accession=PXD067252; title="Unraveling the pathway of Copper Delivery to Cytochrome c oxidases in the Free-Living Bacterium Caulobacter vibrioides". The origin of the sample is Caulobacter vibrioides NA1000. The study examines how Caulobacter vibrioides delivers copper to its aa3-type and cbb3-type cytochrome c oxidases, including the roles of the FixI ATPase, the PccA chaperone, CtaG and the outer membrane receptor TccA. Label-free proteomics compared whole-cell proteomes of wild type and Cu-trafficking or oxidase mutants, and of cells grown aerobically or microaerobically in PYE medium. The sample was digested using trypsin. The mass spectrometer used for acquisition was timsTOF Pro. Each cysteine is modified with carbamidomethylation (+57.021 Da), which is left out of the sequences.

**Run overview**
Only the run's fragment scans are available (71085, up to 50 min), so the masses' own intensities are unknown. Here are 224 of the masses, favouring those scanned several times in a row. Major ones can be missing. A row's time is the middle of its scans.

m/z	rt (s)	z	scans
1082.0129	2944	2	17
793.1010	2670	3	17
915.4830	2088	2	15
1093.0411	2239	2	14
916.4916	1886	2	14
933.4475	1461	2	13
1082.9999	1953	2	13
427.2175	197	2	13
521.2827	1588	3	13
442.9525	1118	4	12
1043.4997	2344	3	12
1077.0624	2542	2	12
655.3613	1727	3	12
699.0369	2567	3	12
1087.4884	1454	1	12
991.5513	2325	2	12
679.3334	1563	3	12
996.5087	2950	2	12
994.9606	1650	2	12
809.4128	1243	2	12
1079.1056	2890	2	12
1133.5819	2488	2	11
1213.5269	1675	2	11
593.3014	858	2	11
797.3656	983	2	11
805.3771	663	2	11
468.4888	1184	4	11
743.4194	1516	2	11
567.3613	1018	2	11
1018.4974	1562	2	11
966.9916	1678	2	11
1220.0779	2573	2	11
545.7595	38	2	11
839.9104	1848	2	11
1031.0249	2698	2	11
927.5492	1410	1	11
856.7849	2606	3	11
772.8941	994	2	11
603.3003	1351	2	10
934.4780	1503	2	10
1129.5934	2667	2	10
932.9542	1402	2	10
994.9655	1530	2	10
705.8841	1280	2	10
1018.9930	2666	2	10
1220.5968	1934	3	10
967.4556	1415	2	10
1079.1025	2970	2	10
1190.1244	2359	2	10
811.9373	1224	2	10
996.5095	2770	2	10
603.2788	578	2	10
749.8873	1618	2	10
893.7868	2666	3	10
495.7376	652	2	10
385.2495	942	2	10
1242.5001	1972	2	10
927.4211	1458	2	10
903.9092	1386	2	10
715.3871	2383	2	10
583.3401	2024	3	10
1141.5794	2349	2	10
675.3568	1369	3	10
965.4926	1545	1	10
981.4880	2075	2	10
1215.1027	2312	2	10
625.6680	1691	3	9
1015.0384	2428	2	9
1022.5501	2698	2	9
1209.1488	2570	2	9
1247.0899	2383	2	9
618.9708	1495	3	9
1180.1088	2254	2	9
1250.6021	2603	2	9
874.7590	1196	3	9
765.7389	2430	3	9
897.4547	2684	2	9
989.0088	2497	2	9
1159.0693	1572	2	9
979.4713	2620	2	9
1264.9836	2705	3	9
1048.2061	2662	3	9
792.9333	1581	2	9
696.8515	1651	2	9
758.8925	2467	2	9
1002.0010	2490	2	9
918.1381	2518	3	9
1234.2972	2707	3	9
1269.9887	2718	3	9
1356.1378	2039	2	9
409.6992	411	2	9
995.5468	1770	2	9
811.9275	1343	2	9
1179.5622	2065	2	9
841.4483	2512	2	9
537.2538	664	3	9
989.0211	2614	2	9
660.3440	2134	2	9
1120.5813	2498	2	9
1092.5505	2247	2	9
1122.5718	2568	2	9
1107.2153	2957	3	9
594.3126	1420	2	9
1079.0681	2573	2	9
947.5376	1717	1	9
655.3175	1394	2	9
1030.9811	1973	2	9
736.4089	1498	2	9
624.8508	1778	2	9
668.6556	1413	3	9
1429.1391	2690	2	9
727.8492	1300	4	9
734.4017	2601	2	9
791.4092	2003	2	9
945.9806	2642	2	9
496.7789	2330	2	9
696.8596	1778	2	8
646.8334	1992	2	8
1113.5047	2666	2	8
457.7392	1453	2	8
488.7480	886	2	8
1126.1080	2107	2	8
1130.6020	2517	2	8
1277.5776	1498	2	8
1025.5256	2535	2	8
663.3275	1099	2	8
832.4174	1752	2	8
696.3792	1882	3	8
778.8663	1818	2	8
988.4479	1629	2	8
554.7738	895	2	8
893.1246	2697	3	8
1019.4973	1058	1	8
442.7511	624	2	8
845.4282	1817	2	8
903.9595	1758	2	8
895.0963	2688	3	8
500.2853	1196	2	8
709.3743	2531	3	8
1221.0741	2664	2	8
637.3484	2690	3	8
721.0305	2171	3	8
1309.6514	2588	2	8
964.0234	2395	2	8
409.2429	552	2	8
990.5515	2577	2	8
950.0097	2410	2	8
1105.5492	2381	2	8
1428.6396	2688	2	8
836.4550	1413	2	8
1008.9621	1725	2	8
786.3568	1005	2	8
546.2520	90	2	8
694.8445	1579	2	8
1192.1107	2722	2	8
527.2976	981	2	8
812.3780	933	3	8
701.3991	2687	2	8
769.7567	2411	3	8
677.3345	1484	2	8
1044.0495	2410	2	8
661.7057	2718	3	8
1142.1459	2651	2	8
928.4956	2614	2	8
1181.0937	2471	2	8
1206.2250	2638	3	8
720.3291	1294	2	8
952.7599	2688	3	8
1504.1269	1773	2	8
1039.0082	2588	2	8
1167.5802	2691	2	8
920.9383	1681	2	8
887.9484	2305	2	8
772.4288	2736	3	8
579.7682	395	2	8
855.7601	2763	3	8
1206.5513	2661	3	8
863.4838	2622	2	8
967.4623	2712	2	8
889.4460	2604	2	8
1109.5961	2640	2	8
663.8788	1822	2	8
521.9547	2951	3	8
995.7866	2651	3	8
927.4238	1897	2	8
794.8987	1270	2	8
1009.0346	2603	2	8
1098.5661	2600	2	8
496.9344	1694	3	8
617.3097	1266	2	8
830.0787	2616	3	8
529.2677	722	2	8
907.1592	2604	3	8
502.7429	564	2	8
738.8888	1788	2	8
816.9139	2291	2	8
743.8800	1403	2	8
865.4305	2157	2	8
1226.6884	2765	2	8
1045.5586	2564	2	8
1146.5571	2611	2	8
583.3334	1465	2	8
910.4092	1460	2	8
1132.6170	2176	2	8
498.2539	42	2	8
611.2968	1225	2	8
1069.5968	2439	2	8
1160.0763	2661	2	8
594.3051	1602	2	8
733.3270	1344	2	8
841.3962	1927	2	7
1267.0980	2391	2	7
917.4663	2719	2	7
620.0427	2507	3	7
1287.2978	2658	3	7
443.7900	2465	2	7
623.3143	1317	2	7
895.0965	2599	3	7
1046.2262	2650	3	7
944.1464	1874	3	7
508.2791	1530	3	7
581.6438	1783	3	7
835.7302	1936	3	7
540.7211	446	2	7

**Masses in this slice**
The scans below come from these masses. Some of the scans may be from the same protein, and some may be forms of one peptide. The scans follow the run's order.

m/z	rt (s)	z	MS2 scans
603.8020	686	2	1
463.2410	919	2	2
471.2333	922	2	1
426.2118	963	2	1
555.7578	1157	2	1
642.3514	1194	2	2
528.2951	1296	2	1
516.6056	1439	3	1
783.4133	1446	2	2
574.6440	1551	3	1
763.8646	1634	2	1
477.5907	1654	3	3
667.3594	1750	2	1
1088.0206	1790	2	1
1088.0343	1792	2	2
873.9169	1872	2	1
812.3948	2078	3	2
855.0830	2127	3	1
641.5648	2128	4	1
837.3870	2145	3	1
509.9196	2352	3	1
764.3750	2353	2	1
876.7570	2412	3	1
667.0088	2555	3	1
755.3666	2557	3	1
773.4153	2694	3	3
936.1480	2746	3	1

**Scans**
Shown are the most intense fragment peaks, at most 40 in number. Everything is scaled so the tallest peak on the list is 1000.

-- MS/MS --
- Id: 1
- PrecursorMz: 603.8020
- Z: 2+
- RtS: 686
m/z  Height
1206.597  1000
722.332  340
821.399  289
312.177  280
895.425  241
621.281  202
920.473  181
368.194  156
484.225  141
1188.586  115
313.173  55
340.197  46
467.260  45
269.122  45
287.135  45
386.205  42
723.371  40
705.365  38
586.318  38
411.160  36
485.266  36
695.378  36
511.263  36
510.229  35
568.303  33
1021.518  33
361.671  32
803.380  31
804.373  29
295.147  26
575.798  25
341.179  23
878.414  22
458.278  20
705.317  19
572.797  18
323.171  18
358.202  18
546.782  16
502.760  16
Top hit: GGATVVTHGDHR (0.99)
Protein: 3-phosphoshikimate 1-carboxyvinyltransferase (aroA, B8H6A8)
Ions assigned:
269.122  b4-H2O
287.135  b4
295.147  y2-NH3
312.177  y2
361.671  y6^2
368.194  b5-H2O
386.205  b5
411.160  int THGD
467.260  b6-H2O
484.225  y4
485.266  b6
511.263  y9^2
546.782  y10^2
568.303  b7-H2O
586.318  b7
621.281  y5
695.378  a8
705.317  y6-NH3
705.365  b8-H2O
722.332  y6
723.371  b8
803.380  y7-H2O
804.373  y7-NH3
821.399  y7
895.425  b10
920.473  y8
1021.518  y9
1206.597  parent

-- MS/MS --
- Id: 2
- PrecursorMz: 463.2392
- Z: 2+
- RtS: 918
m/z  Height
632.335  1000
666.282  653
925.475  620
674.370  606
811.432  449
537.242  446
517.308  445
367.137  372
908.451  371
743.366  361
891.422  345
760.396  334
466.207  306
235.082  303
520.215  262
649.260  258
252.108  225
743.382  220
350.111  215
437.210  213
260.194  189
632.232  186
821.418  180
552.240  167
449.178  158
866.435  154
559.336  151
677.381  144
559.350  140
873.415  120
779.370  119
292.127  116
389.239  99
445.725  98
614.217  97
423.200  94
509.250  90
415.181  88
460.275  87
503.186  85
Top hit: NHDVAELK (0.99)
Protein: Acetyl ornithine aminotransferase (CCNA_03233, A0A0H3CBV1)
Ions assigned:
235.082  b2-NH3
252.108  b2
260.194  y2
350.111  b3-NH3
367.137  b3
389.239  y3
415.181  int DVAE
423.200  int HDVA
449.178  b4-NH3
460.275  y4
466.207  b4
509.250  a5
520.215  b5-NH3
537.242  b5
559.350  y5
649.260  b6-NH3
666.282  b6
674.370  y6
779.370  b7
811.432  y7
925.475  parent

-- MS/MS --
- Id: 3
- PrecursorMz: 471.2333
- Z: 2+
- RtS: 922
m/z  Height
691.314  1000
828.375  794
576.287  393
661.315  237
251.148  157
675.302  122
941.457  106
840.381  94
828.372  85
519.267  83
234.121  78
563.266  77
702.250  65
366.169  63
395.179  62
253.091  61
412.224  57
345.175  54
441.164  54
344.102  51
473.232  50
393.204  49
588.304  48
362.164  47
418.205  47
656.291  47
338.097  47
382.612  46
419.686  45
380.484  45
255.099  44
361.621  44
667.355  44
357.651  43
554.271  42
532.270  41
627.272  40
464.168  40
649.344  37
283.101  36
Top hit: IHDGSAWR (0.99)
Protein: Uncharacterized protein (CCNA_01371, A0A0H3C971)
Ions assigned:
251.148  b2
253.091  int HD
519.267  y4
576.287  y5
691.314  y6
828.375  y7
941.457  parent

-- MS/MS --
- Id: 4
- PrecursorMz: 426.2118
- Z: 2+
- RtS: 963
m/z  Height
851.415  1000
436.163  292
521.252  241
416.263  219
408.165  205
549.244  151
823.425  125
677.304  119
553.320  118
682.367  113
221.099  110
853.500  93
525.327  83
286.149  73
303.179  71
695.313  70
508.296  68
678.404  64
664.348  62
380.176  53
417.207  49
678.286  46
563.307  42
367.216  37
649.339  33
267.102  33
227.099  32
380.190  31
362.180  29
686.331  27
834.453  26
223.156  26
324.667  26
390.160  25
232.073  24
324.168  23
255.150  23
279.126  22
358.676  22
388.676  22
Top hit: AMQAFGAR (0.85)
Protein: 3-phosphoshikimate 1-carboxyvinyltransferase (aroA, B8H6A8)
Ions assigned:
286.149  y3-NH3
303.179  y3
417.207  parent-H2O^2
521.252  a5
549.244  b5
649.339  y6
677.304  b7
851.415  parent

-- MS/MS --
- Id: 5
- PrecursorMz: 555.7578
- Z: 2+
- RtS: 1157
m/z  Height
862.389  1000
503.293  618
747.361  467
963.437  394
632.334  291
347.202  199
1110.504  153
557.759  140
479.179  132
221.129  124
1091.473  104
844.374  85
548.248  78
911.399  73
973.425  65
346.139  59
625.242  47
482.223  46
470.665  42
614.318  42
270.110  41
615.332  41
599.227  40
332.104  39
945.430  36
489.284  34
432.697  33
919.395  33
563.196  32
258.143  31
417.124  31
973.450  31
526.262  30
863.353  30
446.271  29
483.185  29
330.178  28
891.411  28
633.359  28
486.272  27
Top hit: FTDDEGVTAR (0.99)
Protein: Delta 3,5-delta2,4-dienoyl-CoA isomerase (CCNA_00358, A0A0H3C541)
Ions assigned:
221.129  a2
258.143  int GVT
330.178  y3-NH3
346.139  b3-H2O
347.202  y3
417.124  int DDEG
446.271  y4
479.179  b4
482.223  y9^2
486.272  y5-NH3
503.293  y5
614.318  y6-H2O
632.334  y6
747.361  y7
844.374  y8-H2O
862.389  y8
945.430  y9-H2O
963.437  y9
1110.504  parent

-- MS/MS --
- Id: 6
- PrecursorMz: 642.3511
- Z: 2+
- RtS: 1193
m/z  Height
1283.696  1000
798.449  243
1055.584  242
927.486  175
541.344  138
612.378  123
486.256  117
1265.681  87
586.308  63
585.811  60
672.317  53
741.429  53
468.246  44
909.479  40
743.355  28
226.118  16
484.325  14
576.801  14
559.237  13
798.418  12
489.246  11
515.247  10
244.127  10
Top hit: LDKEGEAGPIVR (0.99)
Protein: Acetyl ornithine aminotransferase (CCNA_03233, A0A0H3CBV1)
Ions assigned:
226.118  int AGP
244.127  int DK
468.246  b4-H2O
484.325  y4
486.256  b4
541.344  y5
576.801  y11-H2O^2
585.811  y11^2
586.308  y11^2 13C
612.378  y6
672.317  b6
741.429  y7
743.355  b7
798.449  y8
909.479  y9-H2O
927.486  y9
1055.584  y10
1283.696  parent

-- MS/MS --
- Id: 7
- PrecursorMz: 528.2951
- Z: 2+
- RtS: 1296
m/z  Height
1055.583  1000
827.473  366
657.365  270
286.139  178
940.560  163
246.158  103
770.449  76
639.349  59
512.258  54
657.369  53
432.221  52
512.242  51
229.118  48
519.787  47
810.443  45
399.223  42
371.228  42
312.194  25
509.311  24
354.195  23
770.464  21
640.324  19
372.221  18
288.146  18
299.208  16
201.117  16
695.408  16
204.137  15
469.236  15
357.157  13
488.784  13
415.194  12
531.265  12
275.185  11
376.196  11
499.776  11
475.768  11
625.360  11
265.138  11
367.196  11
Top hit: DLGLKPGEAR (0.99)
Protein: Uncharacterized protein (CCNA_00712, A0A0H3C642)
Ions assigned:
229.118  b2
246.158  y2
265.138  y5^2
286.139  b3
299.208  int GLK
371.228  a4
399.223  b4
415.194  y4-NH3
432.221  y4
509.311  b5-H2O
512.242  y5-NH3
519.787  parent-NH3^2
639.349  y6-H2O
657.369  y6
770.449  y7
810.443  b8
827.473  y8
940.560  y9
1055.583  parent

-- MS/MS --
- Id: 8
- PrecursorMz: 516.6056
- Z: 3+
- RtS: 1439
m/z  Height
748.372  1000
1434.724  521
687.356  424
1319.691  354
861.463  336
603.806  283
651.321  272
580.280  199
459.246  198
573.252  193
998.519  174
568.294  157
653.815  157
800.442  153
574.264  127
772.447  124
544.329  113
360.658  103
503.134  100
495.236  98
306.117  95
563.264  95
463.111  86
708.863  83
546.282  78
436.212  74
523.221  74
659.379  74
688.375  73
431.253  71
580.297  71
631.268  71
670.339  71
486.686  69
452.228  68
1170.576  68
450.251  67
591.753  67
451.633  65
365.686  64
Top hit: LDLAHHLPAQAD[Dehydrated]HK (0.80)
Protein: Acetyl ornithine aminotransferase (CCNA_03233, A0A0H3CBV1), if the peptide is right
Ions assigned:
306.117  int AD[Dehydrated]H
365.686  y7-H2O^2
452.228  y4
459.246  int LAHH
563.264  y5-NH3
568.294  y10^2
580.280  y5
603.806  y11^2
651.321  y6
687.356  b6
708.863  y13-H2O^2
748.372  y7
772.447  a7
800.442  b7
861.463  y8
998.519  y9
1319.691  y12
1434.724  y13

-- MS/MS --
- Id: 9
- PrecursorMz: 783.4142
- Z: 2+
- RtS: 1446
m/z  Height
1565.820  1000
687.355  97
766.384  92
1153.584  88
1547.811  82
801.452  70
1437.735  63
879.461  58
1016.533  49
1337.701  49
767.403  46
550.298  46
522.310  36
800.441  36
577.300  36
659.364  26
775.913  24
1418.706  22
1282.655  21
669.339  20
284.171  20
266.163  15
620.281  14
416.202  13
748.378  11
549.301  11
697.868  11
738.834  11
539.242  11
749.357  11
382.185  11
Top hit: LDLAHHLPAQADHK (0.99)
Protein: Acetyl ornithine aminotransferase (CCNA_03233, A0A0H3CBV1)
Ions assigned:
266.163  y2-H2O
284.171  y2
550.298  b5
577.300  y10^2
620.281  int PAQADH
659.364  a6
669.339  y6
687.355  b6
748.378  y7-H2O
749.357  y7-NH3
766.384  y7
800.441  b7
879.461  y8
1016.533  y9
1153.584  y10
1282.655  b12
1337.701  y12
1565.820  parent

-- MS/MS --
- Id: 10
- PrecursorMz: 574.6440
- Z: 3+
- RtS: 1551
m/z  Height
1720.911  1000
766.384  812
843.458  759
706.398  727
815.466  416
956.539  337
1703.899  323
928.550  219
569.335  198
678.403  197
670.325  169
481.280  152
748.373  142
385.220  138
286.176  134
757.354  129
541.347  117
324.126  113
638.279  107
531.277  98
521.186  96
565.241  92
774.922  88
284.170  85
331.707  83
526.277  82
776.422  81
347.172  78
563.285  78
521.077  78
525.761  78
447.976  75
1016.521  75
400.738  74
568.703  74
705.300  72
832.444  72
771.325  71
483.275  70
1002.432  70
Relative to scan 9, the neutral mass is about 156.10 Da heavier. Shared peaks include that scan's y2, y7 and y9. Shifted by that mass: scan 9's b5 to 706.398 (b6 here), b6 to 843.458 (b7 here), b7 to 956.539 (b8 here).
Top hit: RLDLAHHLPAQADHK (0.90)
Protein: Acetyl ornithine aminotransferase (CCNA_03233, A0A0H3CBV1)
Ions assigned:
284.170  y2
324.126  int ADH
385.220  b3
481.280  b4-NH3
541.347  a5
569.335  b5
678.403  a6
706.398  b6
748.373  y7-H2O
766.384  y7
815.466  a7
843.458  b7
928.550  a8
956.539  b8
1016.521  y9

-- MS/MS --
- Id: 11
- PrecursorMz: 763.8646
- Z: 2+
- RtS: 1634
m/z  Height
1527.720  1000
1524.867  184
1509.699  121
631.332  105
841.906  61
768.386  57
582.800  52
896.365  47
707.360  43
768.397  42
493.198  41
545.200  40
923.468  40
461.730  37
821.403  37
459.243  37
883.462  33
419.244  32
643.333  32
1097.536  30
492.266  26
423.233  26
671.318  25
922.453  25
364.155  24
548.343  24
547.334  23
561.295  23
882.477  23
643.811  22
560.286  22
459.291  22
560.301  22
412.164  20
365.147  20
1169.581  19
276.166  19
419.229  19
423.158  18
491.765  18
Top hit: WGDADTLHAHFTR (0.90)
Protein: prephenate dehydrogenase (CCNA_02307, A0A0H3CA35)
Ions assigned:
276.166  y2
412.164  b4-H2O
423.233  y3
491.765  y8^2
545.200  b5
560.301  y4
631.332  y5
768.386  y6
1097.536  y9
Looks chimeric with: AYEEITNCKPFR (2+), giving y4 547.334, y5 707.360, y6 821.403, y7 922.453

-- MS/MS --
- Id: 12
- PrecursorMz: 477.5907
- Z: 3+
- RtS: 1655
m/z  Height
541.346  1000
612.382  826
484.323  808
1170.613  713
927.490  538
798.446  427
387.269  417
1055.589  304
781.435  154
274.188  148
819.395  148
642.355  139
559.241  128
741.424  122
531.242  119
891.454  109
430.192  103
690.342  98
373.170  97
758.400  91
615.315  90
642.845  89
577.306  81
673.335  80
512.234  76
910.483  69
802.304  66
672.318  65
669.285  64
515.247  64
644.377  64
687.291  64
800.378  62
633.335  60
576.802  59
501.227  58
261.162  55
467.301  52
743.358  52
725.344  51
Relative to scan 6, this peptide measures about 147.06 Da heavier. Shared peaks include scan 6's y4, y5, y6, y7, y8, y9 and y10. Shifted by that mass: scan 6's b6 to 819.395 (b7 here).
Top hit: FLDKEGEAGPIVR (0.99)
Protein: Acetyl ornithine aminotransferase (CCNA_03233, A0A0H3CBV1)
Ions assigned:
261.162  b2
274.188  y2
373.170  int DKE
387.269  y3
430.192  int DKEG
467.301  y4-NH3
484.323  y4
541.346  y5
576.802  y11-H2O^2
577.306  y11-NH3^2
612.382  y6
615.315  b5-H2O
633.335  b5
642.355  y12^2
690.342  b6
741.424  y7
781.435  y8-NH3
798.446  y8
819.395  b7
927.490  y9
1055.589  y10
1170.613  y11

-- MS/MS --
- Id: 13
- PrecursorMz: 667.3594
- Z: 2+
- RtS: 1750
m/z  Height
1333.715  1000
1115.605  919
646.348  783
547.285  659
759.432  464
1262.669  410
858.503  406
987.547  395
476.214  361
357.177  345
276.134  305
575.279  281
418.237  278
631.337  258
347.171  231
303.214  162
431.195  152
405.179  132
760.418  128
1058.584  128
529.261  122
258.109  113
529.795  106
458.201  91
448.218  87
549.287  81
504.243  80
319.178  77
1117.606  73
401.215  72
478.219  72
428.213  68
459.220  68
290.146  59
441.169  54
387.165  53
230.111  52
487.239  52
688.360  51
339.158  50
Top hit: AFGAEVIVEDRK (0.99)
Protein: 3-phosphoshikimate 1-carboxyvinyltransferase (aroA, B8H6A8)
Ions assigned:
258.109  int GAE
276.134  b3
303.214  y2
319.178  a4
347.171  b4
357.177  int GAEV
401.215  y3-NH3
405.179  int FGAE
418.237  y3
448.218  a5
458.201  b5-H2O
476.214  b5
529.795  y9^2
547.285  y4
575.279  b6
646.348  y5
688.360  b7
759.432  y6
858.503  y7
987.547  y8
1058.584  y9
1115.605  y10
1262.669  y11
1333.715  parent

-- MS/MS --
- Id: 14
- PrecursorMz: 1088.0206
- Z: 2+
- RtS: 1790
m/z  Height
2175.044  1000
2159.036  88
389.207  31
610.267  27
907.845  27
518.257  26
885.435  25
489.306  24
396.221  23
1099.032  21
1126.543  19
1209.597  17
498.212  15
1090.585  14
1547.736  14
Top hit: LANLSEHTANGTVYWENQK (0.60)
Protein: TonB-dependent receptor (CCNA_00573, A0A0H3C423), if the peptide is right
Ions assigned:
389.207  y3
518.257  y4
1209.597  b12
1547.736  y13
2175.044  parent

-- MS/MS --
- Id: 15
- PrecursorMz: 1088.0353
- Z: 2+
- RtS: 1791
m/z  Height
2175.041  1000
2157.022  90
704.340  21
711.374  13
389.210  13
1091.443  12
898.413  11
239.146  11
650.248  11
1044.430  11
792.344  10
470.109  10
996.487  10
Top hit: LANLSEHTANGTVYWENQK (0.60)
Protein: TonB-dependent receptor (CCNA_00573, A0A0H3C423), if the peptide is right
Ions assigned:
389.210  y3
704.340  y5
2175.041  parent

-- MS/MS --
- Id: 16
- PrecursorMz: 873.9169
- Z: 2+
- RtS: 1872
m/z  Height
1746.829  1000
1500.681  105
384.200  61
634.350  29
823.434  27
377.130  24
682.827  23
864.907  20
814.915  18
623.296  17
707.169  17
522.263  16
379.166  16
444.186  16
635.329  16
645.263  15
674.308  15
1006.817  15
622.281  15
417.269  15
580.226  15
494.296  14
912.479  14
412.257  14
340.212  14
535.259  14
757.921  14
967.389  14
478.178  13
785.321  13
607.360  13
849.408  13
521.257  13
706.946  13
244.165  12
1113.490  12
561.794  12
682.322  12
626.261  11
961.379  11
Top hit: FVHHLQDTFSCLDK (0.90)
Protein: Delta 3,5-delta2,4-dienoyl-CoA isomerase (CCNA_00358, A0A0H3C541)
Ions assigned:
384.200  b3
521.257  b4
535.259  y4
622.281  y5
634.350  b5
682.322  y11^2
864.907  parent-H2O^2
1113.490  y9
1500.681  y12
1746.829  parent

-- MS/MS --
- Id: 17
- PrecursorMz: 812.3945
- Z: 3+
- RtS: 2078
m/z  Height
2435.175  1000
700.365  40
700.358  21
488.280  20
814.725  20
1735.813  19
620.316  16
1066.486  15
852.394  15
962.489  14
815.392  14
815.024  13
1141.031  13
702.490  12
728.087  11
Top hit: RPPPGDACWIGGDLKDPDLAER (0.60)
Protein: NADH-ubiquinone oxidoreductase (CCNA_03538, A0A0H3CF78), if the peptide is right
Ions assigned:
488.280  y4
620.316  b6
700.365  y6
815.392  y7
1735.813  b16
2435.175  parent

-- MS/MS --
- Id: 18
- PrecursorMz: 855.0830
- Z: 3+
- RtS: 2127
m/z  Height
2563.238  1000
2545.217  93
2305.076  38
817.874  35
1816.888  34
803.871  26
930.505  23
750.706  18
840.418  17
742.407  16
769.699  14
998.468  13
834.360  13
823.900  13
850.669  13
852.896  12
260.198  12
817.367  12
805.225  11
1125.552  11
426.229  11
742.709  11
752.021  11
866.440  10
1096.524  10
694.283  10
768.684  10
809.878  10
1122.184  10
Top hit: EKGGDFIHGFTYSGHPTCAAVALK (0.60)
Protein: Acetyl ornithine aminotransferase (CCNA_03233, A0A0H3CBV1), if the peptide is right
Ions assigned:
260.198  y2
817.367  b15^2
840.418  y16^2
930.505  y9
1096.524  y20^2
1816.888  y17
2563.238  parent

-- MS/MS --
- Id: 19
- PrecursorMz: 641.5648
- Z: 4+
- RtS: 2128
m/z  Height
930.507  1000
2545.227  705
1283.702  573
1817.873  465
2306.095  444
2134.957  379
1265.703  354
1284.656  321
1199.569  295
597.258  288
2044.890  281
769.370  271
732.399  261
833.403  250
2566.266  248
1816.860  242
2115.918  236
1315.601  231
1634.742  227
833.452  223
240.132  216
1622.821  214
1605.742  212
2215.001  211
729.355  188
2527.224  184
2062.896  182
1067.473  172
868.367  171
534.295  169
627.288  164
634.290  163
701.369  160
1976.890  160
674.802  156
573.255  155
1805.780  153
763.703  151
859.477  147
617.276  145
Top hit: EKGGDFIHGFTYSGHPTCAAVALK (0.90)
Protein: Acetyl ornithine aminotransferase (CCNA_03233, A0A0H3CBV1)
Ions assigned:
240.132  b2-H2O
634.290  b6
729.355  b7-H2O
732.399  y7
769.370  y22^3
833.452  y8
930.507  y9
1067.473  b20^2
1816.860  y17
1817.873  y17 13C
2044.890  b19-H2O
2062.896  b19
2115.918  b20-H2O
2215.001  b21-H2O
2306.095  y22

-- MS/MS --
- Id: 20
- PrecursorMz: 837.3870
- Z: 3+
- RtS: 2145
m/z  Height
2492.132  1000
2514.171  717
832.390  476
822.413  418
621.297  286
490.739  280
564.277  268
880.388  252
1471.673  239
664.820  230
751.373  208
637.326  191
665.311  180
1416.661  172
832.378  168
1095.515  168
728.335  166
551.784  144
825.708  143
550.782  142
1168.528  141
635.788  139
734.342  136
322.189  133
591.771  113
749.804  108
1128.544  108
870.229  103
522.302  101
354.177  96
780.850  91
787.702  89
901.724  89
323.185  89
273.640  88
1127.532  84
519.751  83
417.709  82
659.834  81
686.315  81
Top hit: MGGHLTHVFFNSSGSEANDTVFR (0.99)
Protein: Acetyl ornithine aminotransferase (CCNA_03233, A0A0H3CBV1)
Ions assigned:
322.189  y2
490.739  b9^2
519.751  y9^2
522.302  y4
564.277  b10^2
591.771  y11^2
621.297  b11^2
637.326  y5
664.820  b12^2
728.335  b14-NH3^2
734.342  b7
751.373  y6
822.413  y7
880.388  b17^2
1095.515  y10
1127.532  b10
1128.544  b10 13C
1168.528  b22^2

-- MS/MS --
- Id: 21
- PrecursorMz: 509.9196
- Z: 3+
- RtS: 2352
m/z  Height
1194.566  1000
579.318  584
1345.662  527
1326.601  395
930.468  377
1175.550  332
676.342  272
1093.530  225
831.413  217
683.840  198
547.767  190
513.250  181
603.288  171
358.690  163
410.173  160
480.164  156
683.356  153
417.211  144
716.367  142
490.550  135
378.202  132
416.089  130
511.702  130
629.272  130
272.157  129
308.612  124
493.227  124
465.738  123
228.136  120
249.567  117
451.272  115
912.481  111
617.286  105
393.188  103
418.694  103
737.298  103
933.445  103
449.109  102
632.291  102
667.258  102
Top hit: YGLTYVDHFLDGK (0.99)
Protein: TonB-dependent receptor (CCNA_00573, A0A0H3C423)
Ions assigned:
358.690  y6^2
378.202  int LTY
417.211  b4-H2O
465.738  y8^2
579.318  y5
716.367  y6
831.413  y7
930.468  y8
1093.530  y9
1194.566  y10

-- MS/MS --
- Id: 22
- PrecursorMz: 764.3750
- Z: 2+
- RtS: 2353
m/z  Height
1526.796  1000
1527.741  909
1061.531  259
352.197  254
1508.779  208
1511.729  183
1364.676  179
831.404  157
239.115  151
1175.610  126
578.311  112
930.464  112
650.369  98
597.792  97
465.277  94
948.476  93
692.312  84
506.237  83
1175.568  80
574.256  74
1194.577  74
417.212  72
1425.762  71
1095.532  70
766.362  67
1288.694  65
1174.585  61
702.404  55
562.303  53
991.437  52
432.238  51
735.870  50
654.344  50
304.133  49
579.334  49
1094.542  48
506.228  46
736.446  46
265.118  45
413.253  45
The same neutral mass as scan 21, in a different charge state and at about the same time. Recurring here: scan 21's y7, y8 and y10.
Top hit: YGLTYVDHFLDGK (0.90)
Protein: TonB-dependent receptor (CCNA_00573, A0A0H3C423)
Ions assigned:
417.212  b4-H2O
432.238  y4
597.792  y10^2
654.344  y11^2
831.404  y7
930.464  y8
1194.577  y10
1364.676  y12
1527.741  parent
Looks chimeric with: THLLNALAWEAMR (2+), giving b2 239.115, b3 352.197, b4 465.277, y4 506.237, y5 692.312

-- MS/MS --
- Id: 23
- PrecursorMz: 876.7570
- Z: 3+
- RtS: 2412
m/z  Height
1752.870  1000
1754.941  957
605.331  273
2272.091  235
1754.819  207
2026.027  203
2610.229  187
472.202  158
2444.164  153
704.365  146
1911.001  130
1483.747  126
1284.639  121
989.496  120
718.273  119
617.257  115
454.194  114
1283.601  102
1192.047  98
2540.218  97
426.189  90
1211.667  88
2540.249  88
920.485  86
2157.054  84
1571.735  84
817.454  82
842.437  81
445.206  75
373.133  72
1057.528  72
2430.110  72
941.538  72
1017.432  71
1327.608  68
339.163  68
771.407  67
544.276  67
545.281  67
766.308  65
Top hit: SPTADMDAGGLAGTVNIDTVHPFDVK (0.90)
Protein: TonB-dependent receptor (CCNA_00573, A0A0H3C423)
Ions assigned:
339.163  b4-H2O
454.194  b5-H2O
472.202  b5
605.331  y5
718.273  b7
771.407  y14^2
920.485  y18^2
1057.528  y9
1192.047  b24^2
1284.639  y11
1571.735  b17
1911.001  y19
2026.027  y20
2157.054  y21
2272.091  y22
2444.164  y24

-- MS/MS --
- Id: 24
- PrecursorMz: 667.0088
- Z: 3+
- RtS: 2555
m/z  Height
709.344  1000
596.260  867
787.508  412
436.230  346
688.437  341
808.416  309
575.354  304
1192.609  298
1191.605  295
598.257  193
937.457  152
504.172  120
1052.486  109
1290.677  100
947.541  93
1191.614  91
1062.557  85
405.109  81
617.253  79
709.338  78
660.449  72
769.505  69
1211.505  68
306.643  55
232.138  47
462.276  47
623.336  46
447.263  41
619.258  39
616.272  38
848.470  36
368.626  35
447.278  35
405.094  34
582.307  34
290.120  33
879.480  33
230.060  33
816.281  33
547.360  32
Top hit: KYGILLVCDEVICGFGR (0.99)
Protein: Acetyl ornithine aminotransferase (CCNA_03233, A0A0H3CBV1)
Ions assigned:
232.138  y2
290.120  y5-NH3^2
405.109  int CDE
436.230  y4
447.263  int YGIL
462.276  b4
504.172  int VCDE
547.360  a5
575.354  b5
596.260  y5
688.437  b6
709.344  y6
769.505  b7-H2O
787.508  b7
808.416  y7
937.457  y8
947.541  b8
1052.486  y9
1062.557  b9
1191.605  b10
1192.609  b10 13C
1290.677  b11

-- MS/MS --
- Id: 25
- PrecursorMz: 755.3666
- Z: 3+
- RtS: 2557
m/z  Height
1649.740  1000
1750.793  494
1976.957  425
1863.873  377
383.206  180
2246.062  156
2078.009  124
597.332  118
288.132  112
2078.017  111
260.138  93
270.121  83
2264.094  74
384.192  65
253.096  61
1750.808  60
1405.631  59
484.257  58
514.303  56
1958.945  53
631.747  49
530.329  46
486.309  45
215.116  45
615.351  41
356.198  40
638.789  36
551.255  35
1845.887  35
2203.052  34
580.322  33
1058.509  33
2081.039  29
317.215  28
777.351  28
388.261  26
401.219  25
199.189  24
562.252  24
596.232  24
Top hit: WTILTPFESEDDHYAAAVAK (0.99)
Protein: prephenate dehydrogenase (CCNA_02307, A0A0H3CA35)
Ions assigned:
260.138  a2
270.121  b2-H2O
288.132  b2
317.215  y3
383.206  b3-H2O
388.261  y4
401.219  b3
486.309  a4
514.303  b4
530.329  y6
597.332  b5-H2O
615.351  b5
638.789  y12^2
777.351  b13-H2O^2
1405.631  y13
1649.740  y15
1750.793  y16
1863.873  y17
1958.945  y18-H2O
1976.957  y18
2078.009  y19
2264.094  parent

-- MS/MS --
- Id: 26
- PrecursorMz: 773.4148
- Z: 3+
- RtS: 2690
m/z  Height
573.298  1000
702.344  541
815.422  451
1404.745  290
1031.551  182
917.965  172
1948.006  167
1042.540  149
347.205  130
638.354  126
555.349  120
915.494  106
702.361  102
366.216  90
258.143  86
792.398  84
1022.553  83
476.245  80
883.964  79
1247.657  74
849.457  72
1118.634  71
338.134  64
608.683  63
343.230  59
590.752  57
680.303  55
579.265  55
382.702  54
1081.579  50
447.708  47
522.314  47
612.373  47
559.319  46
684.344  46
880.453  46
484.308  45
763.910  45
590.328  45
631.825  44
Top hit: SAVLLAGLHAEGGVEVIEPEATR (0.99)
Protein: 3-phosphoshikimate 1-carboxyvinyltransferase (aroA, B8H6A8)
Ions assigned:
258.143  b3
347.205  y3
476.245  y4
484.308  b5
555.349  b6
573.298  y5
612.373  b7
638.354  b14^2
702.344  y6
815.422  y7
917.965  y18^2
1404.745  b15
1948.006  y19

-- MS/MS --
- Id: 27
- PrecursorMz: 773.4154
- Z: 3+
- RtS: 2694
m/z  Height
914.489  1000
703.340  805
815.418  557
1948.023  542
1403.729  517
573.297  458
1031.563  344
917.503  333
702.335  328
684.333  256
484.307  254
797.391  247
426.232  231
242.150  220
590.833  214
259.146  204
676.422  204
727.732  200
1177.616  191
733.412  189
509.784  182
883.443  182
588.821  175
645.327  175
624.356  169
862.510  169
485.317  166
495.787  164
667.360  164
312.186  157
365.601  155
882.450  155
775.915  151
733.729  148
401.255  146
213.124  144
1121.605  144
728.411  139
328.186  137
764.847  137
The same precursor as scan 26 and at about the same time. Recurring here: that scan's b5, y5, y6, y7 and y19.
Top hit: SAVLLAGLHAEGGVEVIEPEATR (0.90)
Protein: 3-phosphoshikimate 1-carboxyvinyltransferase (aroA, B8H6A8)
Ions assigned:
242.150  int LAG
328.186  int VEV
484.307  b5
573.297  y5
588.821  b13^2
684.333  y6-H2O
702.335  y6
797.391  y15^2
815.418  y7
862.510  b9
882.450  y17^2
914.489  y8
1948.023  y19

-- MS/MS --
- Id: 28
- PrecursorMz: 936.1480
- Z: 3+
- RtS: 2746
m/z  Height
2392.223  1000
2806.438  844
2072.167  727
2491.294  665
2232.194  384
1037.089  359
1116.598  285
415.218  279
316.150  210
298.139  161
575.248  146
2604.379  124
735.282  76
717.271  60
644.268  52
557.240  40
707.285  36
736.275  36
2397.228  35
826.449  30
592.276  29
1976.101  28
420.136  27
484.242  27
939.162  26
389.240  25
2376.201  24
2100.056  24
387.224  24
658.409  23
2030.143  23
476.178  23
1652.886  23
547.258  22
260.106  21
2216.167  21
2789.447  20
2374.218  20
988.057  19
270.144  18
Top hit: DSIVCCPPLIVSHAEIDELVGIIEK (0.90)
Protein: Acetyl ornithine aminotransferase (CCNA_03233, A0A0H3CBV1)
Ions assigned:
260.106  int VC
298.139  b3-H2O
316.150  b3
387.224  a4
389.240  y3
415.218  b4
420.136  int VCC
547.258  a5
557.240  b5-H2O
575.248  b5
658.409  y6
707.285  a6
717.271  b6-H2O
735.282  b6
826.449  y15^2
988.057  y18^2
1116.598  y20^2
2072.167  y19
2232.194  y20
2374.218  y21-H2O
2392.223  y21
2491.294  y22
2604.379  y23
2806.438  parent

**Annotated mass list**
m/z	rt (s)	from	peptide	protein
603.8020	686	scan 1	GGATVVTHGDHR	aroA
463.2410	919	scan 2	NHDVAELK	Acetyl ornithine aminotransferase (A0A0H3CBV1)
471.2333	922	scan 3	IHDGSAWR	Uncharacterized protein (A0A0H3C971)
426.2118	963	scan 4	AMQAFGAR	aroA
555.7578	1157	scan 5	FTDDEGVTAR	Delta 3,5-delta2,4-dienoyl-CoA isomerase (A0A0H3C541)
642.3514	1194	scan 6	LDKEGEAGPIVR	Acetyl ornithine aminotransferase (A0A0H3CBV1)
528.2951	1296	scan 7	DLGLKPGEAR	Uncharacterized protein (A0A0H3C642)
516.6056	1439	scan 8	LDLAHHLPAQAD[Dehydrated]HK (uncertain)	Acetyl ornithine aminotransferase (A0A0H3CBV1), if the peptide is right
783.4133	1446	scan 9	LDLAHHLPAQADHK	Acetyl ornithine aminotransferase (A0A0H3CBV1)
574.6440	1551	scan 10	RLDLAHHLPAQADHK	Acetyl ornithine aminotransferase (A0A0H3CBV1)
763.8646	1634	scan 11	WGDADTLHAHFTR	prephenate dehydrogenase (A0A0H3CA35)
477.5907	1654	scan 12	FLDKEGEAGPIVR	Acetyl ornithine aminotransferase (A0A0H3CBV1)
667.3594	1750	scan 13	AFGAEVIVEDRK	aroA
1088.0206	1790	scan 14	LANLSEHTANGTVYWENQK (uncertain)	TonB-dependent receptor (A0A0H3C423), if the peptide is right
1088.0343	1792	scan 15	LANLSEHTANGTVYWENQK (uncertain)	TonB-dependent receptor (A0A0H3C423), if the peptide is right
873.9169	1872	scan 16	FVHHLQDTFSCLDK	Delta 3,5-delta2,4-dienoyl-CoA isomerase (A0A0H3C541)
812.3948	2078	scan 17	RPPPGDACWIGGDLKDPDLAER (uncertain)	NADH-ubiquinone oxidoreductase (A0A0H3CF78), if the peptide is right
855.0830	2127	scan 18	EKGGDFIHGFTYSGHPTCAAVALK (uncertain)	Acetyl ornithine aminotransferase (A0A0H3CBV1), if the peptide is right
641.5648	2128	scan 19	EKGGDFIHGFTYSGHPTCAAVALK	Acetyl ornithine aminotransferase (A0A0H3CBV1)
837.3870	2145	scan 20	MGGHLTHVFFNSSGSEANDTVFR	Acetyl ornithine aminotransferase (A0A0H3CBV1)
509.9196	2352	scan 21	YGLTYVDHFLDGK	TonB-dependent receptor (A0A0H3C423)
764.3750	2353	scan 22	YGLTYVDHFLDGK	TonB-dependent receptor (A0A0H3C423)
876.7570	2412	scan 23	SPTADMDAGGLAGTVNIDTVHPFDVK	TonB-dependent receptor (A0A0H3C423)
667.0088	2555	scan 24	KYGILLVCDEVICGFGR	Acetyl ornithine aminotransferase (A0A0H3CBV1)
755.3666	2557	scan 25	WTILTPFESEDDHYAAAVAK	prephenate dehydrogenase (A0A0H3CA35)
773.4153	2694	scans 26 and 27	SAVLLAGLHAEGGVEVIEPEATR	aroA
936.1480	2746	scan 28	DSIVCCPPLIVSHAEIDELVGIIEK	Acetyl ornithine aminotransferase (A0A0H3CBV1)

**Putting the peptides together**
- Scans 1, 4, 13, 26 and 27: 4 peptides of 3-phosphoshikimate 1-carboxyvinyltransferase (aroA, B8H6A8). These scans cover residues 58-65, 172-194, 203-214 and 387-398 of its 443 residues.
- Scans 2, 6, 9, 10, 12, 19, 20, 24 and 28: 9 peptides of Acetyl ornithine aminotransferase (CCNA_03233, A0A0H3CBV1). These scans cover residues 7-29, 111-133, 255-271, 316-339, 398-410 and 425-449 of its 467 residues. Scans 8 and 18 may belong here too.
- Scans 5 and 16: 2 peptides of Delta 3,5-delta2,4-dienoyl-CoA isomerase (CCNA_00358, A0A0H3C541). These scans cover residues 76-85 and 100-113 of its 286 residues.
- Scans 11 and 25: 2 peptides of prephenate dehydrogenase (CCNA_02307, A0A0H3CA35). These scans cover residues 148-167 and 273-285 of its 312 residues.
- Scans 21, 22 and 23: 2 peptides of TonB-dependent receptor (CCNA_00573, A0A0H3C423). These scans cover residues 187-212 and 236-248 of its 923 residues. Scans 14 and 15 may belong here too.